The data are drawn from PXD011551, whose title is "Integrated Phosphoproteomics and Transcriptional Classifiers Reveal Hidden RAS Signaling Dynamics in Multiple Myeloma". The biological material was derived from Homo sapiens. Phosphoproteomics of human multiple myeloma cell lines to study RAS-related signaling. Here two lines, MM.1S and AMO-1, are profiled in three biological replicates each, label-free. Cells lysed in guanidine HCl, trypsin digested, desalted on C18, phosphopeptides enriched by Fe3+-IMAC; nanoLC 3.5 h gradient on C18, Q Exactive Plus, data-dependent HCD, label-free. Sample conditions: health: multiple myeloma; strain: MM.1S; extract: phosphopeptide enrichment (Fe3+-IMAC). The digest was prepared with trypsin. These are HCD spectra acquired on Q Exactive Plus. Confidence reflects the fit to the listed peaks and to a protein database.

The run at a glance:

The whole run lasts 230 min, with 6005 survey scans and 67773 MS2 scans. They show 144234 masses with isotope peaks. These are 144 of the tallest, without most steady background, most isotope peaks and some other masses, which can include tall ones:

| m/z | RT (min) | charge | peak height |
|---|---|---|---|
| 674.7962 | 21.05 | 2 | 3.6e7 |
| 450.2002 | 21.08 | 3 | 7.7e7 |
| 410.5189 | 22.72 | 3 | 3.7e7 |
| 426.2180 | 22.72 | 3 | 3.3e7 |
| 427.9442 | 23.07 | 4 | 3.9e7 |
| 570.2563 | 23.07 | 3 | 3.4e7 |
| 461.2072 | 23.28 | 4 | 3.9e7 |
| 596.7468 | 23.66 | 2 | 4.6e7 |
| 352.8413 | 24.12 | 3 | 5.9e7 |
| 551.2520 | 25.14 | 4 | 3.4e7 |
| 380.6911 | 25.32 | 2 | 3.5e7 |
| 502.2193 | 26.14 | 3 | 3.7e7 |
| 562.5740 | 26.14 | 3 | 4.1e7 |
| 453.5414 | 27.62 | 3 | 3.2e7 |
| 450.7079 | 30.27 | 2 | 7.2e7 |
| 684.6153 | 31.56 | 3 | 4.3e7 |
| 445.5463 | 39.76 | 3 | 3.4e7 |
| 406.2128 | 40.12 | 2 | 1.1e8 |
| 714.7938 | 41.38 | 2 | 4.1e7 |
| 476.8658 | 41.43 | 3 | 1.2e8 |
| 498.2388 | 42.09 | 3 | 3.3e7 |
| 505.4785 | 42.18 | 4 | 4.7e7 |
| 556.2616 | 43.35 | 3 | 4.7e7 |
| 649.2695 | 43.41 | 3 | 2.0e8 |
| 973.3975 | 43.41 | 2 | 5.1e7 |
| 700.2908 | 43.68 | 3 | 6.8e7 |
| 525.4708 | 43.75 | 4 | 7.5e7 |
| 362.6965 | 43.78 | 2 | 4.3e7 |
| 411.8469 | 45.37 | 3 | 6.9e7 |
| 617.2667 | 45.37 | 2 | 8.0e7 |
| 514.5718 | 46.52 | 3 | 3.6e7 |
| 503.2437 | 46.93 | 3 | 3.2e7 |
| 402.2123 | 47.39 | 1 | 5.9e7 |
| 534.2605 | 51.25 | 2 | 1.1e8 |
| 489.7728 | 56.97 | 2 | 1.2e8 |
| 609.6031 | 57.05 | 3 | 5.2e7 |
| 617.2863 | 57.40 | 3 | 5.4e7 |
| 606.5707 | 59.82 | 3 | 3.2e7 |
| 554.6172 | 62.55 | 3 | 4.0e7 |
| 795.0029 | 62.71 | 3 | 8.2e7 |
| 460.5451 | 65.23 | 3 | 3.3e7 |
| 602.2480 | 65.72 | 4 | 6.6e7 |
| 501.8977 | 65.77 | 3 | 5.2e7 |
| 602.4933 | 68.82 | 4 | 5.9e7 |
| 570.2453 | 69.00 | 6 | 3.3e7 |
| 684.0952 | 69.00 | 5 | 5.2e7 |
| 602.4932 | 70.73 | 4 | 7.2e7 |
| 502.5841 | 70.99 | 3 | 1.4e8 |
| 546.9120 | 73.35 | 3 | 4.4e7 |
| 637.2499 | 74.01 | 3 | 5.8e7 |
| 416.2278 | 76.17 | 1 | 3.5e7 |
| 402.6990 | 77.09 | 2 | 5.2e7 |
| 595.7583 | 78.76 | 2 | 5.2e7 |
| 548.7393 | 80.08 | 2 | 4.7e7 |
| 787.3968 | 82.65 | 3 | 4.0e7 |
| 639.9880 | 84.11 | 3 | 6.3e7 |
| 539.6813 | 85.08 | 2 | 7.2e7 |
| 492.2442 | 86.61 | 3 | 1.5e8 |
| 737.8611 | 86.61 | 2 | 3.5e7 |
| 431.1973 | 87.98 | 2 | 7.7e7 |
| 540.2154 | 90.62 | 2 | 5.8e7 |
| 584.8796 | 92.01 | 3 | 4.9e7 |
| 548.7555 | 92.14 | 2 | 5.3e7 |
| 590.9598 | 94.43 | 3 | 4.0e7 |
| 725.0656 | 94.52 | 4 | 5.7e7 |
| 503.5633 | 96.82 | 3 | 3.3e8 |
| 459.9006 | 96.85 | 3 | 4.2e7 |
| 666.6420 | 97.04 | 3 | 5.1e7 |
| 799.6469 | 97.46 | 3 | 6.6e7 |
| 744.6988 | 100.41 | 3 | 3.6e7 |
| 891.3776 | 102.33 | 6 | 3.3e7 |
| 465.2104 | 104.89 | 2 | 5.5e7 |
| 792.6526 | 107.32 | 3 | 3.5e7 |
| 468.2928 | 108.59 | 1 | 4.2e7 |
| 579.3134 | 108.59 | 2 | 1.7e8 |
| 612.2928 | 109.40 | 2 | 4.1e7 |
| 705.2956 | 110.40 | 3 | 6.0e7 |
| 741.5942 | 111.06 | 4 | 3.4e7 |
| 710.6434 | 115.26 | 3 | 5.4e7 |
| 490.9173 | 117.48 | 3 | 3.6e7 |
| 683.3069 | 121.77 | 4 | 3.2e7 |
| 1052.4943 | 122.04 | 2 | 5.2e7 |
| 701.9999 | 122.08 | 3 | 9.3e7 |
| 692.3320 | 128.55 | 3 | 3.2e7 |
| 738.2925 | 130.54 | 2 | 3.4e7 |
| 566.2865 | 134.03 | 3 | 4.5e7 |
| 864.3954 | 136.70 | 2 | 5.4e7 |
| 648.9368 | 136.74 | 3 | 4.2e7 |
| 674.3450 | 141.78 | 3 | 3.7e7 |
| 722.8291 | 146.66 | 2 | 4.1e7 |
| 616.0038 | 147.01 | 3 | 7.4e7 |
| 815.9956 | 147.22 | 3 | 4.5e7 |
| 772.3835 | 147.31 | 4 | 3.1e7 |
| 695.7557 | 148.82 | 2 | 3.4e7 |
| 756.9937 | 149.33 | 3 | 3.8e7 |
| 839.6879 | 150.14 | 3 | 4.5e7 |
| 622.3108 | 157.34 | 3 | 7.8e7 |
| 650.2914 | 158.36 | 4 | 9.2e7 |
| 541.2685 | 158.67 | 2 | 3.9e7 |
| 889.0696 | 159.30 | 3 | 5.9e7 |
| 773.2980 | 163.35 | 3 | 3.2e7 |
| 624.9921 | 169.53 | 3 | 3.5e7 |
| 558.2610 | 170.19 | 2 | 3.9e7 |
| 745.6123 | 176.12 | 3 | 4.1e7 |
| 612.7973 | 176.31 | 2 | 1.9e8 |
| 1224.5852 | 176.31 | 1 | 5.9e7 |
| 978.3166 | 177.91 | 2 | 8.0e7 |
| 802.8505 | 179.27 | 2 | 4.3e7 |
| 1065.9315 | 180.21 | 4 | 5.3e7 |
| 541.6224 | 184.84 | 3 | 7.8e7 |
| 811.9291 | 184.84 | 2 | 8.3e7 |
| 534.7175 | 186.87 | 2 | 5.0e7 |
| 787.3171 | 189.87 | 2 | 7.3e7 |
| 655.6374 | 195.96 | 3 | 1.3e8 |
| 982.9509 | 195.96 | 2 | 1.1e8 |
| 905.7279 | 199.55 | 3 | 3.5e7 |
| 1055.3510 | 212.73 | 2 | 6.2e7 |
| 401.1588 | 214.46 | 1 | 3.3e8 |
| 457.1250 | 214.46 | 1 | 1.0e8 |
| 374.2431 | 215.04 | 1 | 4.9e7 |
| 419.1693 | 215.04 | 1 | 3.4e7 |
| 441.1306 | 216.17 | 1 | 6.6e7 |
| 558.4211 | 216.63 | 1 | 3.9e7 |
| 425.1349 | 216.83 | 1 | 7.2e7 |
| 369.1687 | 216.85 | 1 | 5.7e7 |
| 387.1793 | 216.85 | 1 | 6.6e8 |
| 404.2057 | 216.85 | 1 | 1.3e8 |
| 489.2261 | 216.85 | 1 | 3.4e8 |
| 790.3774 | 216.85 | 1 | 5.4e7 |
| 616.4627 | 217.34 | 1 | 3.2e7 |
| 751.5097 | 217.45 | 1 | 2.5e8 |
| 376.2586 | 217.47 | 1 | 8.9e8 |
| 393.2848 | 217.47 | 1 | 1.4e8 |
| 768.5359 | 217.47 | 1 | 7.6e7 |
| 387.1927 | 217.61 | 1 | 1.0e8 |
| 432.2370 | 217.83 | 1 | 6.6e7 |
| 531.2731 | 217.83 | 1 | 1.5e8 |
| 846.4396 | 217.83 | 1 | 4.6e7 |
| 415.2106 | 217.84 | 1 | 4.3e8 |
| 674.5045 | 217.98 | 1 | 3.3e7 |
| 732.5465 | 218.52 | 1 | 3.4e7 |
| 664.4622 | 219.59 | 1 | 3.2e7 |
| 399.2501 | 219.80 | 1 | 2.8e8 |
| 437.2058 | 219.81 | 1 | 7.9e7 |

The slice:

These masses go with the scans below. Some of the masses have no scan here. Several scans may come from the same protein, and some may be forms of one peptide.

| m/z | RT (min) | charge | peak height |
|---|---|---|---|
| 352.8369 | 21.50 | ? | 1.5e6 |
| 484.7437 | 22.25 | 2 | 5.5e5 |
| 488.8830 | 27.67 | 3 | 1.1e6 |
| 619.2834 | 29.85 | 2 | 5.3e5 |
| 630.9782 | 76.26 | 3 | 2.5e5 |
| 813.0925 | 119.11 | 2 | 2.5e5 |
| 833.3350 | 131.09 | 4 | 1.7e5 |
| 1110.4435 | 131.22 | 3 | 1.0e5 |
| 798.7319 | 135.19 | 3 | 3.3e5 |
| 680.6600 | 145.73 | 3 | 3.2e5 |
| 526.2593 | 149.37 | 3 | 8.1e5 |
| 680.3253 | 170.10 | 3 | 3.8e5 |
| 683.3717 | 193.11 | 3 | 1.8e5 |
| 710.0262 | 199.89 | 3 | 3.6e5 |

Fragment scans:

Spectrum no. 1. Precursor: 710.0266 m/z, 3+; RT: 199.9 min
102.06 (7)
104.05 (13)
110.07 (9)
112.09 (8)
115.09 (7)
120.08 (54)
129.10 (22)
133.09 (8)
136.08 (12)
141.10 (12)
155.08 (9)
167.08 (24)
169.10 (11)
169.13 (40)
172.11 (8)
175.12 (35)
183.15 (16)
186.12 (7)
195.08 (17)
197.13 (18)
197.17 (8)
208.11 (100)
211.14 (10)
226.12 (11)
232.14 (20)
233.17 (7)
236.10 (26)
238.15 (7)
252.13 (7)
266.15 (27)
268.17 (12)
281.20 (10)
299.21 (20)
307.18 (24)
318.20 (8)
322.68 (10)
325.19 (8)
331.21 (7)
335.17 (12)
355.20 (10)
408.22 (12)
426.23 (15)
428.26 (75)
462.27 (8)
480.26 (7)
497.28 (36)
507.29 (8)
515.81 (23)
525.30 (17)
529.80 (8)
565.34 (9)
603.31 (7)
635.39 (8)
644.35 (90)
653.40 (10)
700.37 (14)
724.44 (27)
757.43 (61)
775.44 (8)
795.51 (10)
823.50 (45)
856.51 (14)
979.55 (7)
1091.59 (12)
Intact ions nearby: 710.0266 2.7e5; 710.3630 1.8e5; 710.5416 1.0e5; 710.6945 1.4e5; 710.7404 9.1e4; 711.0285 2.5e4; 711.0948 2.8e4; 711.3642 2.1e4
First choice: KGLPLGSAVSS[Phospho]PVLFS[Phospho]PVGR
Probability: 0.70
Also possible: KGLPLGSAVS[Phospho]SPVLFS[Phospho]PVGR (confidence 0.25)
Too few site-determining ions to place the modification firmly.
From: Nuclear pore complex protein Nup133 (NUP133, Q8WUM0)
Identified fragments under the best match: 112.09 imm. R-NH3 | 120.08 imm. F | 141.10 b3-H2O++ | 169.10 b2-NH3 | 169.13 int(PV-CO) | 175.12 y1 | 183.15 int(LP-CO) | 186.12 b2 | 197.13 int(PV) | 211.14 int(LP) | 232.14 y2 | 268.17 int(GLP) | 281.20 b3-H2O | 299.21 b3 | 318.20 b7-H2O++ | 322.68 y6-H3PO4++ | 331.21 y3 | 355.20 int(PLGS) | 426.23 int(PLGSA) | 428.26 y4 | 497.28 y5-H3PO4 | 635.39 b7-H2O | 644.35 y6-H3PO4 | 653.40 b7 | 724.44 b8 | 757.43 y7-H3PO4 | 795.51 a9 | 823.50 b9 | 856.51 y8-H3PO4 | 979.55 b11-H3PO4

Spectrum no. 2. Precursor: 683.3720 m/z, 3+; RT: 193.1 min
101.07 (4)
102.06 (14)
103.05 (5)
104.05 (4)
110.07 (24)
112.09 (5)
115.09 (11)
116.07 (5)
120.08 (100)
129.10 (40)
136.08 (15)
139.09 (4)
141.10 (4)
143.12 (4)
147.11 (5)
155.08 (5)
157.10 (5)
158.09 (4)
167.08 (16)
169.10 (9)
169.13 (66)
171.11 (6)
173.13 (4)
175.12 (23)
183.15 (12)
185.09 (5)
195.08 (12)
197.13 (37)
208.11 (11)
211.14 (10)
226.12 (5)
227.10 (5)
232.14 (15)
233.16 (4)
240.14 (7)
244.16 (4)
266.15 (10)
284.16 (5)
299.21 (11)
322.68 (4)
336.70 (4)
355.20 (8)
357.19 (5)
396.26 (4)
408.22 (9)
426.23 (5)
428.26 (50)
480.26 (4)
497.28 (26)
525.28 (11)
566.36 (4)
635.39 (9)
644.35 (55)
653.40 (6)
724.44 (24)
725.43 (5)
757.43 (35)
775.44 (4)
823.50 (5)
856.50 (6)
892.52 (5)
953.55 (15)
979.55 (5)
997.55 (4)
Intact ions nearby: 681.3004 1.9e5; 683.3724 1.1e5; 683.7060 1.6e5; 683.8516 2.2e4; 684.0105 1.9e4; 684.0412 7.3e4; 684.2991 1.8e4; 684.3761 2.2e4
First choice: KGLPLGSAVSSPVLFS[Phospho]PVGR
Probability: 0.99
From: Nuclear pore complex protein Nup133 (NUP133, Q8WUM0)
Identified fragments: 112.09 imm. R-NH3 | 120.08 imm. F | 129.10 int(VG-CO) | 141.10 b3-H2O++ | 143.12 int(GL-CO) | 157.10 int(VG) | 158.09 y1-NH3 | 167.08 int(SP-H2O) | 169.10 b2-NH3 | 169.13 int(PV-CO) | 171.11 int(GL) | 175.12 y1 | 183.15 int(LP-CO) | 185.09 int(SP) | 197.13 int(PV) | 211.14 int(LP) | 232.14 y2 | 266.15 int(SPV-H2O) | 284.16 int(SPV) | 299.21 b3 | 322.68 y6-H3PO4++ | 355.20 int(PLGS) | 396.26 b4 | 426.23 int(PLGSA) | 428.26 y4 | 497.28 y5-H3PO4 | 566.36 b6 | 635.39 b7-H2O | 644.35 y6-H3PO4 | 653.40 b7 | 724.44 b8 | 757.43 y7-H3PO4 | 823.50 b9 | 856.50 y8-H3PO4 | 892.52 b10-H2O | 953.55 y9-H3PO4 | 979.55 b11-H2O

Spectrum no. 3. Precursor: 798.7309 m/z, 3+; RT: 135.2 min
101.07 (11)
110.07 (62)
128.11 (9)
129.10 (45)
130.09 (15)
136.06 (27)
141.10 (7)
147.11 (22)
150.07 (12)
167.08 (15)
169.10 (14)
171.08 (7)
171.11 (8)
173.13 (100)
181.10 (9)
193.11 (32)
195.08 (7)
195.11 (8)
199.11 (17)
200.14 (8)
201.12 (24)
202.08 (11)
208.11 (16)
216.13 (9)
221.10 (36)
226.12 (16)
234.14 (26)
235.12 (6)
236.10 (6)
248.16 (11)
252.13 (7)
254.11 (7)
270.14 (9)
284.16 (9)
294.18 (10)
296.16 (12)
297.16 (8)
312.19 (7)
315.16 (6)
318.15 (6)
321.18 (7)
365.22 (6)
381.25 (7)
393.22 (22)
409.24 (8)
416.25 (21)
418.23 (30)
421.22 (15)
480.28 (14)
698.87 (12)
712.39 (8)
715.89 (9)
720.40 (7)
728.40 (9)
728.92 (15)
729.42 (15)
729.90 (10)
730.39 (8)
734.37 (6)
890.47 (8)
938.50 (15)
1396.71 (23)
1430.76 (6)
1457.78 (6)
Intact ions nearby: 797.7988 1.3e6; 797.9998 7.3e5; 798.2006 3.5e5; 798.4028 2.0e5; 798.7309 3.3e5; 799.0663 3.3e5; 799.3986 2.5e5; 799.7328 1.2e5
First choice: SLT[Phospho]HPPTIAPEGSRPQGGLPSSK
Probability: 0.75
Also possible: S[Phospho]LTHPPTIAPEGSRPQGGLPSSK (confidence 0.15)
Too few site-determining ions to place the modification firmly.
From: Probable helicase senataxin (SETX, Q7Z333)
Identified fragments under the best match: 101.07 imm. Q | 110.07 imm. H | 129.10 y1-H2O | 130.09 y1-NH3 | 147.11 y1 | 173.13 a2 | 201.12 b2 | 216.13 y2-H2O | 234.14 y2 | 284.16 b3-H3PO4 | 294.18 int(PTI-H2O) | 296.16 int(PPT) | 312.19 int(PTI) | 321.18 y3 | 409.24 int(PPTI) | 418.23 y4 | 421.22 b4-H3PO4 | 480.28 int(PPTIA) | 698.87 y14++ | 734.37 y15++ | 938.50 y19++ | 1396.71 y14

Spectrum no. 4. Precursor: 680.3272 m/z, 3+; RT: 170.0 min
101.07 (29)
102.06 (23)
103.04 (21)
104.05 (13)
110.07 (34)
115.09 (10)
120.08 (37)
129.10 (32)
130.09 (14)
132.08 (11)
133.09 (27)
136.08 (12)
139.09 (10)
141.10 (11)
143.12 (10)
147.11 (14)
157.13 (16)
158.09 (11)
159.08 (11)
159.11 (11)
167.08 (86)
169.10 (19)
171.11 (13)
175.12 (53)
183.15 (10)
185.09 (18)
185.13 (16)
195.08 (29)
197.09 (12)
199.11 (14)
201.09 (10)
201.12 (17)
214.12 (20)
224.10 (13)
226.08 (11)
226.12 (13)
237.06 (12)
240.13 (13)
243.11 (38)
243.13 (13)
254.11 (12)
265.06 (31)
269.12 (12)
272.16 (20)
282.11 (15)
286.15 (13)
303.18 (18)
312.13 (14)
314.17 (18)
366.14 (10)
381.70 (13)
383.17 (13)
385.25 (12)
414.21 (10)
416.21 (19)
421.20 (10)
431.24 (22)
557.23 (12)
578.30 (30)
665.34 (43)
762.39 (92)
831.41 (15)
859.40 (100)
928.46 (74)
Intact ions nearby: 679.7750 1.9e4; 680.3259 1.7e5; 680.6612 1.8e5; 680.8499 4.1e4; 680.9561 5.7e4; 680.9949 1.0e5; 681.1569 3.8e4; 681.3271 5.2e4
First choice: VNQSALEAVTPS[Phospho]PSFQQR
Probability: 0.98
From: DCC-interacting protein 13-alpha (APPL1, Q9UKG1)
Identified fragments: 101.07 imm. Q | 102.06 imm. E | 120.08 imm. F | 158.09 y1-NH3 | 175.12 y1 | 197.09 b2-NH3 | 214.12 b2 | 272.16 int(SAL) | 286.15 y2-NH3 | 303.18 y2 | 314.17 int(ALE) | 381.70 y6++ | 414.21 y3-NH3 | 416.21 y7-H3PO4++ | 431.24 y3 | 578.30 y4 | 665.34 y5 | 762.39 y6 | 831.41 y7-H3PO4 | 928.46 y8-H3PO4

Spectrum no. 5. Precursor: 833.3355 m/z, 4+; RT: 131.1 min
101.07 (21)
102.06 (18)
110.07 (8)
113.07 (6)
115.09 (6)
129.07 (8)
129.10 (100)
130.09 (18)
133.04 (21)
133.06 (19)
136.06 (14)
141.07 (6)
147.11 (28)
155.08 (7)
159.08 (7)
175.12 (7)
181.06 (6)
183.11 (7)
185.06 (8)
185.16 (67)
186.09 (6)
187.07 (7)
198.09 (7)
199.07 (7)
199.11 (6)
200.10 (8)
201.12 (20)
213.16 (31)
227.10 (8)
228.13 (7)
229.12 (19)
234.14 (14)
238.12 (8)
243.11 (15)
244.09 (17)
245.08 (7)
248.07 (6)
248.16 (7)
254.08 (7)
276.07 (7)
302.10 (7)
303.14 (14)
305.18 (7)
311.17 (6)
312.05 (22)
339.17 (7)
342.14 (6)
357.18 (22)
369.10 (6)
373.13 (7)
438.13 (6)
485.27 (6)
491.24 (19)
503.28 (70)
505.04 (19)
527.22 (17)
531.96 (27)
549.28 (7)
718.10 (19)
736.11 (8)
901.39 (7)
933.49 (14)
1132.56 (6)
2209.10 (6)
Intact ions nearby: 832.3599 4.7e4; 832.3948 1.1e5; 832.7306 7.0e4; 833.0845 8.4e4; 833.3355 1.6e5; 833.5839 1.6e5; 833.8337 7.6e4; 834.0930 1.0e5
First choice: GTGSGGQLQDLDC[Carbamidomethyl]S[Phospho]S[Phospho]SDDEGAAQNSTKPSATK picked at isotope +1
Probability: 0.15
Also possible: GTGSGGQLQDLDC[Carbamidomethyl]S[Phospho]SS[Phospho]DDEGAAQNSTKPSATK picked at isotope +1 (confidence 0.10); GTGSGGQLQDLDC[Carbamidomethyl]SS[Phospho]S[Phospho]DDEGAAQNSTKPSATK picked at isotope +1 (confidence 0.10); GTGS[Phospho]GGQLQDLDC[Carbamidomethyl]S[Phospho]SSDDEGAAQNSTKPSATK picked at isotope +1 (confidence 0.05)
Too few site-determining ions to place the modification firmly.
From: Signal recognition particle receptor subunit alpha (SRPRA, P08240), if the peptide is right
Identified fragments under the best match: 101.07 imm. Q | 102.06 imm. E | 129.10 y1-H2O | 130.09 y1-NH3 | 133.04 imm. C(cam) | 141.07 b2-H2O | 147.11 y1 | 159.08 b2 | 198.09 b3-H2O | 200.10 int(GAA) | 243.11 int(GGQ) | 248.16 y2 | 302.10 int(DEG) | 342.14 b5-H2O | 357.18 int(LQD) | 373.13 int(DEGA) | 485.27 y5-H2O | 503.28 y5 | 527.22 b7-H2O | 901.39 b10 | 933.49 y9

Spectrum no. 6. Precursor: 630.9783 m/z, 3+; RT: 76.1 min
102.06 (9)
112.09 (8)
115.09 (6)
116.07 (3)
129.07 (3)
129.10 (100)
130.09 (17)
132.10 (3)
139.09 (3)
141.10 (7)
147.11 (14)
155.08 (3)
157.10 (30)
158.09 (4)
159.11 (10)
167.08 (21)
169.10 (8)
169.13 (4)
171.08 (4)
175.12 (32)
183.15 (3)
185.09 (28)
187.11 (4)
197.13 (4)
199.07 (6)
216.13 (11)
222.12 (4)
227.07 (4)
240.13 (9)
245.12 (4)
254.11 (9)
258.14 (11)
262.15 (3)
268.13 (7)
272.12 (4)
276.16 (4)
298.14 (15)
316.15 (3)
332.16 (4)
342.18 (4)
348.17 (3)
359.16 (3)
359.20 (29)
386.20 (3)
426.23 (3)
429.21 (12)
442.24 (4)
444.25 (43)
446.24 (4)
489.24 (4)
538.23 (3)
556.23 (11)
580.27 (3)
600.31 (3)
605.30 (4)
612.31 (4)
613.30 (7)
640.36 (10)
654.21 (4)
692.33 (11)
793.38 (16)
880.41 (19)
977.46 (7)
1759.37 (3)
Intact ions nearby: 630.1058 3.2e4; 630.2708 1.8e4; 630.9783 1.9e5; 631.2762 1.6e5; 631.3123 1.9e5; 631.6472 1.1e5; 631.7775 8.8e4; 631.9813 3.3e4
First choice: KEGS[Phospho]DGPLATSKPVPAEK
Probability: 0.75
Also possible: KEGSDGPLATS[Phospho]KPVPAEK (confidence 0.10)
Too few site-determining ions to place the modification firmly.
From: Signal recognition particle receptor subunit alpha (SRPRA, P08240)
Identified fragments under the best match: 102.06 imm. E | 129.10 y1-H2O | 130.09 y1-NH3 | 147.11 y1 | 240.13 b2-H2O | 258.14 b2 | 276.16 y2 | 298.14 b3-NH3 | 426.23 y4-H2O | 444.25 y4 | 556.23 b6-H3PO4 | 640.36 y6 | 654.21 b6

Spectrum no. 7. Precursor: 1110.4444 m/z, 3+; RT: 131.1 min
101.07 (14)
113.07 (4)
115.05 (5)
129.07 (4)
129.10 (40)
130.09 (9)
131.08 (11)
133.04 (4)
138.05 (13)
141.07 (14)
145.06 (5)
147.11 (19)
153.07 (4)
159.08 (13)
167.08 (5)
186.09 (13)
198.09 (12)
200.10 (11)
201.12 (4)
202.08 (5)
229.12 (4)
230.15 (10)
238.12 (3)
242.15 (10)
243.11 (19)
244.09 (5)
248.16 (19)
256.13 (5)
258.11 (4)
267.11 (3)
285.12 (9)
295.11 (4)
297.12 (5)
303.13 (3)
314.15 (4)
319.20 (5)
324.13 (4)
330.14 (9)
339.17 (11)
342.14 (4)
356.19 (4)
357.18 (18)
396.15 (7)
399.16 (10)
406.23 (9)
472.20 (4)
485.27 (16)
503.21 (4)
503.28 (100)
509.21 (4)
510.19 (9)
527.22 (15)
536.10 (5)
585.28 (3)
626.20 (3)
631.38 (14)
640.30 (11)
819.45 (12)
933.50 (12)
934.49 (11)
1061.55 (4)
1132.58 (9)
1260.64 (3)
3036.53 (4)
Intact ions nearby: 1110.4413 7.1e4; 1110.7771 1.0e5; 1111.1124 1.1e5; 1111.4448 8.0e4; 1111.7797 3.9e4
First choice: GTGSGGQLQDLDC[Carbamidomethyl]SS[Phospho]S[Phospho]DDEGAAQNSTKPSATK
Probability: 0.20
Also possible: GTGSGGQLQDLDC[Carbamidomethyl]S[Phospho]SS[Phospho]DDEGAAQNSTKPSATK (confidence 0.20); GTGSGGQLQDLDC[Carbamidomethyl]S[Phospho]S[Phospho]SDDEGAAQNSTKPSATK (confidence 0.15); GTGS[Phospho]GGQLQDLDC[Carbamidomethyl]SSS[Phospho]DDEGAAQNSTKPSATK (confidence 0.10)
Too few site-determining ions to place the modification firmly.
From: Signal recognition particle receptor subunit alpha (SRPRA, P08240), if the peptide is right
Identified fragments under the best match: 101.07 imm. Q | 115.05 int(GG) | 129.07 int(GA) | 129.10 y1-H2O | 130.09 y1-NH3 | 131.08 a2 | 133.04 imm. C(cam) | 141.07 b2-H2O | 145.06 int(GS) | 147.11 y1 | 159.08 b2 | 186.09 int(GQ) | 198.09 b3-H2O | 200.10 int(AQ) | 201.12 int(DL-CO) | 202.08 int(NS) | 229.12 int(DL) | 230.15 y2-H2O | 238.12 int(PSA-H2O) | 242.15 int(QL) | 243.11 int(QN) | 244.09 int(QD) | 248.16 y2 | 256.13 int(PSA) | 258.11 int(EGA) | 285.12 b4-H2O | 303.13 b4 | 314.15 int(AQN) | 319.20 y3 | 330.14 int(QNS) | 342.14 b5-H2O | 356.19 int(GGQL) | 357.18 int(LQD) | 399.16 b6-H2O | 406.23 y4 | 472.20 int(QDLD) | 485.27 y5-H2O | 503.28 y5 | 527.22 b7-H2O | 631.38 y6 | 640.30 b8-H2O | 819.45 y8 | 933.50 y9 | 1061.55 y10 | 1132.58 y11 | 1260.64 y13

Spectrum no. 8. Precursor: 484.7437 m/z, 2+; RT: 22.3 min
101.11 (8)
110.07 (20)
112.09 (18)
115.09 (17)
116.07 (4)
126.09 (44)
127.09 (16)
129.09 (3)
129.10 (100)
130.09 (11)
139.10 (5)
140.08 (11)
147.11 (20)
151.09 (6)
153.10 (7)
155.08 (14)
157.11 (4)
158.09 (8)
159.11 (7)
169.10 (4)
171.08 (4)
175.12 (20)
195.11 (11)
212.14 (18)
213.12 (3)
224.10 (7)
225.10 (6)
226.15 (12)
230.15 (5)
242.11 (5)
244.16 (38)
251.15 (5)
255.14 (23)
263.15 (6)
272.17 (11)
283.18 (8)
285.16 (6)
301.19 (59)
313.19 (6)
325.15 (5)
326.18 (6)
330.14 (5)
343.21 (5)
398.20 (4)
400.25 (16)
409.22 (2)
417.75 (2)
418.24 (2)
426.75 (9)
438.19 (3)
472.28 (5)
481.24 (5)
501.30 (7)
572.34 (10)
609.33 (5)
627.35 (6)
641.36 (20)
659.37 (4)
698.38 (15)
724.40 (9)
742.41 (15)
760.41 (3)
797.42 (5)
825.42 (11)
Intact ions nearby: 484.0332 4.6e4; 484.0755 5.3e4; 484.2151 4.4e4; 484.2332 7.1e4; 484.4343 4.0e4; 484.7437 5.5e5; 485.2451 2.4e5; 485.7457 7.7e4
First choice: KTS[Phospho]ATVGPK
Probability: 0.95
From: Histone H2AX (H2AX, P16104)
Identified fragments: 101.11 a1 | 129.10 y1-H2O | 130.09 y1-NH3 | 147.11 y1 | 212.14 b2-H2O | 213.12 b2-NH3 | 226.15 y2-H2O | 230.15 b2 | 244.16 y2 | 283.18 y3-H2O | 301.19 y3 | 400.25 y4 | 501.30 y5 | 572.34 y6 | 641.36 y7-H3PO4 | 724.40 b8-H3PO4 | 742.41 y8-H3PO4

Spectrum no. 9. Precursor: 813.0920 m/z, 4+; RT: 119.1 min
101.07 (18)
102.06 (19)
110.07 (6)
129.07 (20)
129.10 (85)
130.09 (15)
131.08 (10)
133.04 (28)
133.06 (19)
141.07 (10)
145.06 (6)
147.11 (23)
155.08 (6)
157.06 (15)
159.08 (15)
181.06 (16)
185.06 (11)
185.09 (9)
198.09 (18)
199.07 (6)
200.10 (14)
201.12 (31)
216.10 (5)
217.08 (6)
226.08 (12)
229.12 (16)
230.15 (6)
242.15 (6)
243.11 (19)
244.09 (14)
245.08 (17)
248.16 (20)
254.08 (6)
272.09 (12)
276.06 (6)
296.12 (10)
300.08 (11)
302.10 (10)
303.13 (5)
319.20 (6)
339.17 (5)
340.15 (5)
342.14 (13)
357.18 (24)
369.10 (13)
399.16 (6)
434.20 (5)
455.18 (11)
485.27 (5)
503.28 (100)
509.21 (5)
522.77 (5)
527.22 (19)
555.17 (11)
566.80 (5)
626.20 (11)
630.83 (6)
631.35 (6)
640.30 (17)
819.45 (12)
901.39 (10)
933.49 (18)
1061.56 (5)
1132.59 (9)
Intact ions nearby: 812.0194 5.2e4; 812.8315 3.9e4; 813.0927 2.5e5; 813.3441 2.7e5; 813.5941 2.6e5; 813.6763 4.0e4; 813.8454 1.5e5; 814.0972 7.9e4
First choice: GTGSGGQLQDLDC[Carbamidomethyl]S[Phospho]SSDDEGAAQNSTKPSATK
Probability: 0.30
Also possible: GTGSGGQLQDLDC[Carbamidomethyl]SS[Phospho]SDDEGAAQNSTKPSATK (confidence 0.25); GTGSGGQLQDLDC[Carbamidomethyl]SSS[Phospho]DDEGAAQNSTKPSATK (confidence 0.25); GTGS[Phospho]GGQLQDLDC[Carbamidomethyl]SSSDDEGAAQNSTKPSATK (confidence 0.05)
Too few site-determining ions to place the modification firmly.
From: Signal recognition particle receptor subunit alpha (SRPRA, P08240)
Identified fragments under the best match: 101.07 imm. Q | 102.06 imm. E | 129.10 y1-H2O | 130.09 y1-NH3 | 131.08 a2 | 133.04 imm. C(cam) | 141.07 b2-H2O | 147.11 y1 | 159.08 b2 | 198.09 b3-H2O | 200.10 int(GAA) | 216.10 b3 | 230.15 y2-H2O | 243.11 int(GGQ) | 248.16 y2 | 302.10 int(DEG) | 303.13 b4 | 319.20 y3 | 342.14 b5-H2O | 357.18 int(LQD) | 399.16 b6-H2O | 485.27 y5-H2O | 503.28 y5 | 522.77 y10-NH3++ | 527.22 b7-H2O | 566.80 y11++ | 630.83 y13++ | 640.30 b8-H2O | 819.45 y8 | 933.49 y9 | 1061.56 y10 | 1132.59 y11

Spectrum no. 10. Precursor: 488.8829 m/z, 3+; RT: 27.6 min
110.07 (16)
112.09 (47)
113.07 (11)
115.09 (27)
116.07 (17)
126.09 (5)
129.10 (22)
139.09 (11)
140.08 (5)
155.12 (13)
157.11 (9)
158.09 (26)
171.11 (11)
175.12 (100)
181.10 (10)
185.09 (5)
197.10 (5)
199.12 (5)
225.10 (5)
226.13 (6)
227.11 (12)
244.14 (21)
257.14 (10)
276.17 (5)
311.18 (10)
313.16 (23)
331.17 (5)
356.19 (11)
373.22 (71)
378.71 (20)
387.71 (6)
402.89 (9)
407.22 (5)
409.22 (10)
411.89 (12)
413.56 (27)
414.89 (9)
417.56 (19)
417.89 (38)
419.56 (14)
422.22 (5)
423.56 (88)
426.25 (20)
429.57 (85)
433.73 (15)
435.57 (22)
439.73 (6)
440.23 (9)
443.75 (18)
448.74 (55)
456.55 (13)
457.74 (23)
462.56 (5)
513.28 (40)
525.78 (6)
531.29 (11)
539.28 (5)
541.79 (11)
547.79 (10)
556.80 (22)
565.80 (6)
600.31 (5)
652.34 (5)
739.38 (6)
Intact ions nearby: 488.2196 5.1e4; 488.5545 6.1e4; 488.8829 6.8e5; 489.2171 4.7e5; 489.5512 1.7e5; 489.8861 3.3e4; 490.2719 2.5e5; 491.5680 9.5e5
First choice: RSS[Phospho]LSSRGT[Phospho]PTR
Probability: 0.45
Also possible: RSSLSS[Phospho]RGT[Phospho]PTR (confidence 0.30); RSSLS[Phospho]SRGT[Phospho]PTR (confidence 0.05); RS[Phospho]SLSSRGT[Phospho]PTR (confidence 0.05)
Too few site-determining ions to place the modification firmly.
From: Nuclear pore complex protein Nup133 (NUP133, Q8WUM0)
Identified fragments under the best match: 112.09 imm. R-NH3 | 157.11 y1-H2O | 158.09 y1-NH3 | 175.12 y1 | 226.13 b2-H2O | 227.11 b2-NH3 | 244.14 b2 | 257.14 b5-H3PO4++ | 276.17 y2 | 313.16 b3-H3PO4 | 331.17 int(SSR) | 356.19 y3-NH3 | 373.22 y3 | 378.71 b7-H3PO4++ | 407.22 b8-H3PO4++ | 422.22 y8-H3PO4++ | 426.25 b4-H3PO4 | 513.28 b5-H3PO4 | 600.31 b6-H3PO4

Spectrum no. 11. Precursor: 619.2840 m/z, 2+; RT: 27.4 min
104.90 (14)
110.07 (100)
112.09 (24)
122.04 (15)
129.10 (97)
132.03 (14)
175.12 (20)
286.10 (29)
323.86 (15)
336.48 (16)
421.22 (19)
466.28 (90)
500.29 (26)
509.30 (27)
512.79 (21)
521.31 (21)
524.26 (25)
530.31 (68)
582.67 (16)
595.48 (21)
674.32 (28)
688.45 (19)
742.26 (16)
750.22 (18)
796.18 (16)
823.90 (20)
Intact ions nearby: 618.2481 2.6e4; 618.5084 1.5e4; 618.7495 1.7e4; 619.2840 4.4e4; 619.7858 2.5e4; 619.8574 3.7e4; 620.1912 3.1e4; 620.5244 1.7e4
First choice: unknown

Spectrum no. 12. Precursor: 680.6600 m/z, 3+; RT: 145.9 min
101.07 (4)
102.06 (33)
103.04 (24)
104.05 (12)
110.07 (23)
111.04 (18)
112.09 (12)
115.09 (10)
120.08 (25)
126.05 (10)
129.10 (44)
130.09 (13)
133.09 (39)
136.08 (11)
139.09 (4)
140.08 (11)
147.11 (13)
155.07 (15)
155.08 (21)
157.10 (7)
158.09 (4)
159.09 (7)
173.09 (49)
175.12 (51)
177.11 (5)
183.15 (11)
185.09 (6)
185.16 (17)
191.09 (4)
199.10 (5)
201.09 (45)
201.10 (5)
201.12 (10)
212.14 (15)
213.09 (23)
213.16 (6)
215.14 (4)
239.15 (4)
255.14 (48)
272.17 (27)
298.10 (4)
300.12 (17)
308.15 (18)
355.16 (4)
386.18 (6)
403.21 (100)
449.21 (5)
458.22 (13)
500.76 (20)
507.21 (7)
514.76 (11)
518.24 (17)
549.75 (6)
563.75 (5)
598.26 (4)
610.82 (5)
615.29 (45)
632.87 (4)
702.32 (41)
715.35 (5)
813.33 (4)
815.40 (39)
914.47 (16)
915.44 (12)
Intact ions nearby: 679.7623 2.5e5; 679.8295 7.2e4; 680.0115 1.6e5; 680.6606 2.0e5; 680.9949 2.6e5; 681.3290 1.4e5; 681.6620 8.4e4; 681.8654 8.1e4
First choice: AEMKRS[Phospho]TELVLSPDMPR
Probability: 0.60
Also possible: AEMKRST[Phospho]ELVLSPDMPR (confidence 0.40)
Too few site-determining ions to place the modification firmly.
From: RB1-inducible coiled-coil protein 1 (RB1CC1, Q8TDY2)
Identified fragments under the best match: 102.06 imm. E | 104.05 imm. M | 112.09 imm. R-NH3 | 157.10 int(SP-CO) | 158.09 y1-NH3 | 173.09 a2 | 175.12 y1 | 185.09 int(SP) | 185.16 int(LV-CO) | 201.09 b2 | 201.12 int(LS) | 213.09 int(PD) | 213.16 int(LV) | 255.14 y2-NH3 | 272.17 y2 | 300.12 int(SPD) | 308.15 y5++ | 386.18 y3-NH3 | 403.21 y3 | 458.22 b8-H3PO4++ | 507.21 b8++ | 514.76 b9-H3PO4++ | 518.24 y4 | 563.75 b9++ | 598.26 y5-NH3 | 615.29 y5 | 702.32 y6 | 815.40 y7 | 914.47 y8

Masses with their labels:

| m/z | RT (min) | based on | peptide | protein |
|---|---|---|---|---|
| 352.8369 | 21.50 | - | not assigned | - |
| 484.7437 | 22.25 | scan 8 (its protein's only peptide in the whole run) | KTS[Phospho]ATVGPK | H2AX (rests on one peptide) |
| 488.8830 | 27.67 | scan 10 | RSS[Phospho]LSSRGT[Phospho]PTR (site uncertain) | NUP133 |
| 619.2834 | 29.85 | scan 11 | not assigned | - |
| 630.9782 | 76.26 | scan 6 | KEGS[Phospho]DGPLATSKPVPAEK (site uncertain) | SRPRA |
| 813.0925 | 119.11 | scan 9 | GTGSGGQLQDLDC[Carbamidomethyl]S[Phospho]SSDDEGAAQNSTKPSATK (site uncertain) | SRPRA |
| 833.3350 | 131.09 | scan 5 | GTGSGGQLQDLDC[Carbamidomethyl]S[Phospho]S[Phospho]SDDEGAAQNSTKPSATK picked at isotope +1 (only a guess) | SRPRA, if the peptide is right |
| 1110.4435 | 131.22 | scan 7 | GTGSGGQLQDLDC[Carbamidomethyl]SS[Phospho]S[Phospho]DDEGAAQNSTKPSATK (only a guess) | SRPRA, if the peptide is right |
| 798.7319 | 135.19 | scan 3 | SLT[Phospho]HPPTIAPEGSRPQGGLPSSK (site uncertain) | SETX |
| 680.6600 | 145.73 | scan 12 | AEMKRS[Phospho]TELVLSPDMPR (site uncertain) | RB1CC1 |
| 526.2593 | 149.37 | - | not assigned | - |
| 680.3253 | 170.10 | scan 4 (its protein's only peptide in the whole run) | VNQSALEAVTPS[Phospho]PSFQQR | APPL1 (rests on one peptide) |
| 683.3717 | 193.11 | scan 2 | KGLPLGSAVSSPVLFS[Phospho]PVGR | NUP133 |
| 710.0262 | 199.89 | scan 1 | KGLPLGSAVSS[Phospho]PVLFS[Phospho]PVGR (site uncertain) | NUP133 |

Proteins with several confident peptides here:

- Scans 1, 2 and 10: 2 peptides of Nuclear pore complex protein Nup133 (NUP133, Q8WUM0). These scans cover residues 35-66 of its 1156 residues.
- Scans 6 and 9: 2 peptides of Signal recognition particle receptor subunit alpha (SRPRA, P08240). These scans cover residues 174-191 and 283-314 of its 638 residues. Scans 5 and 7 may belong here too.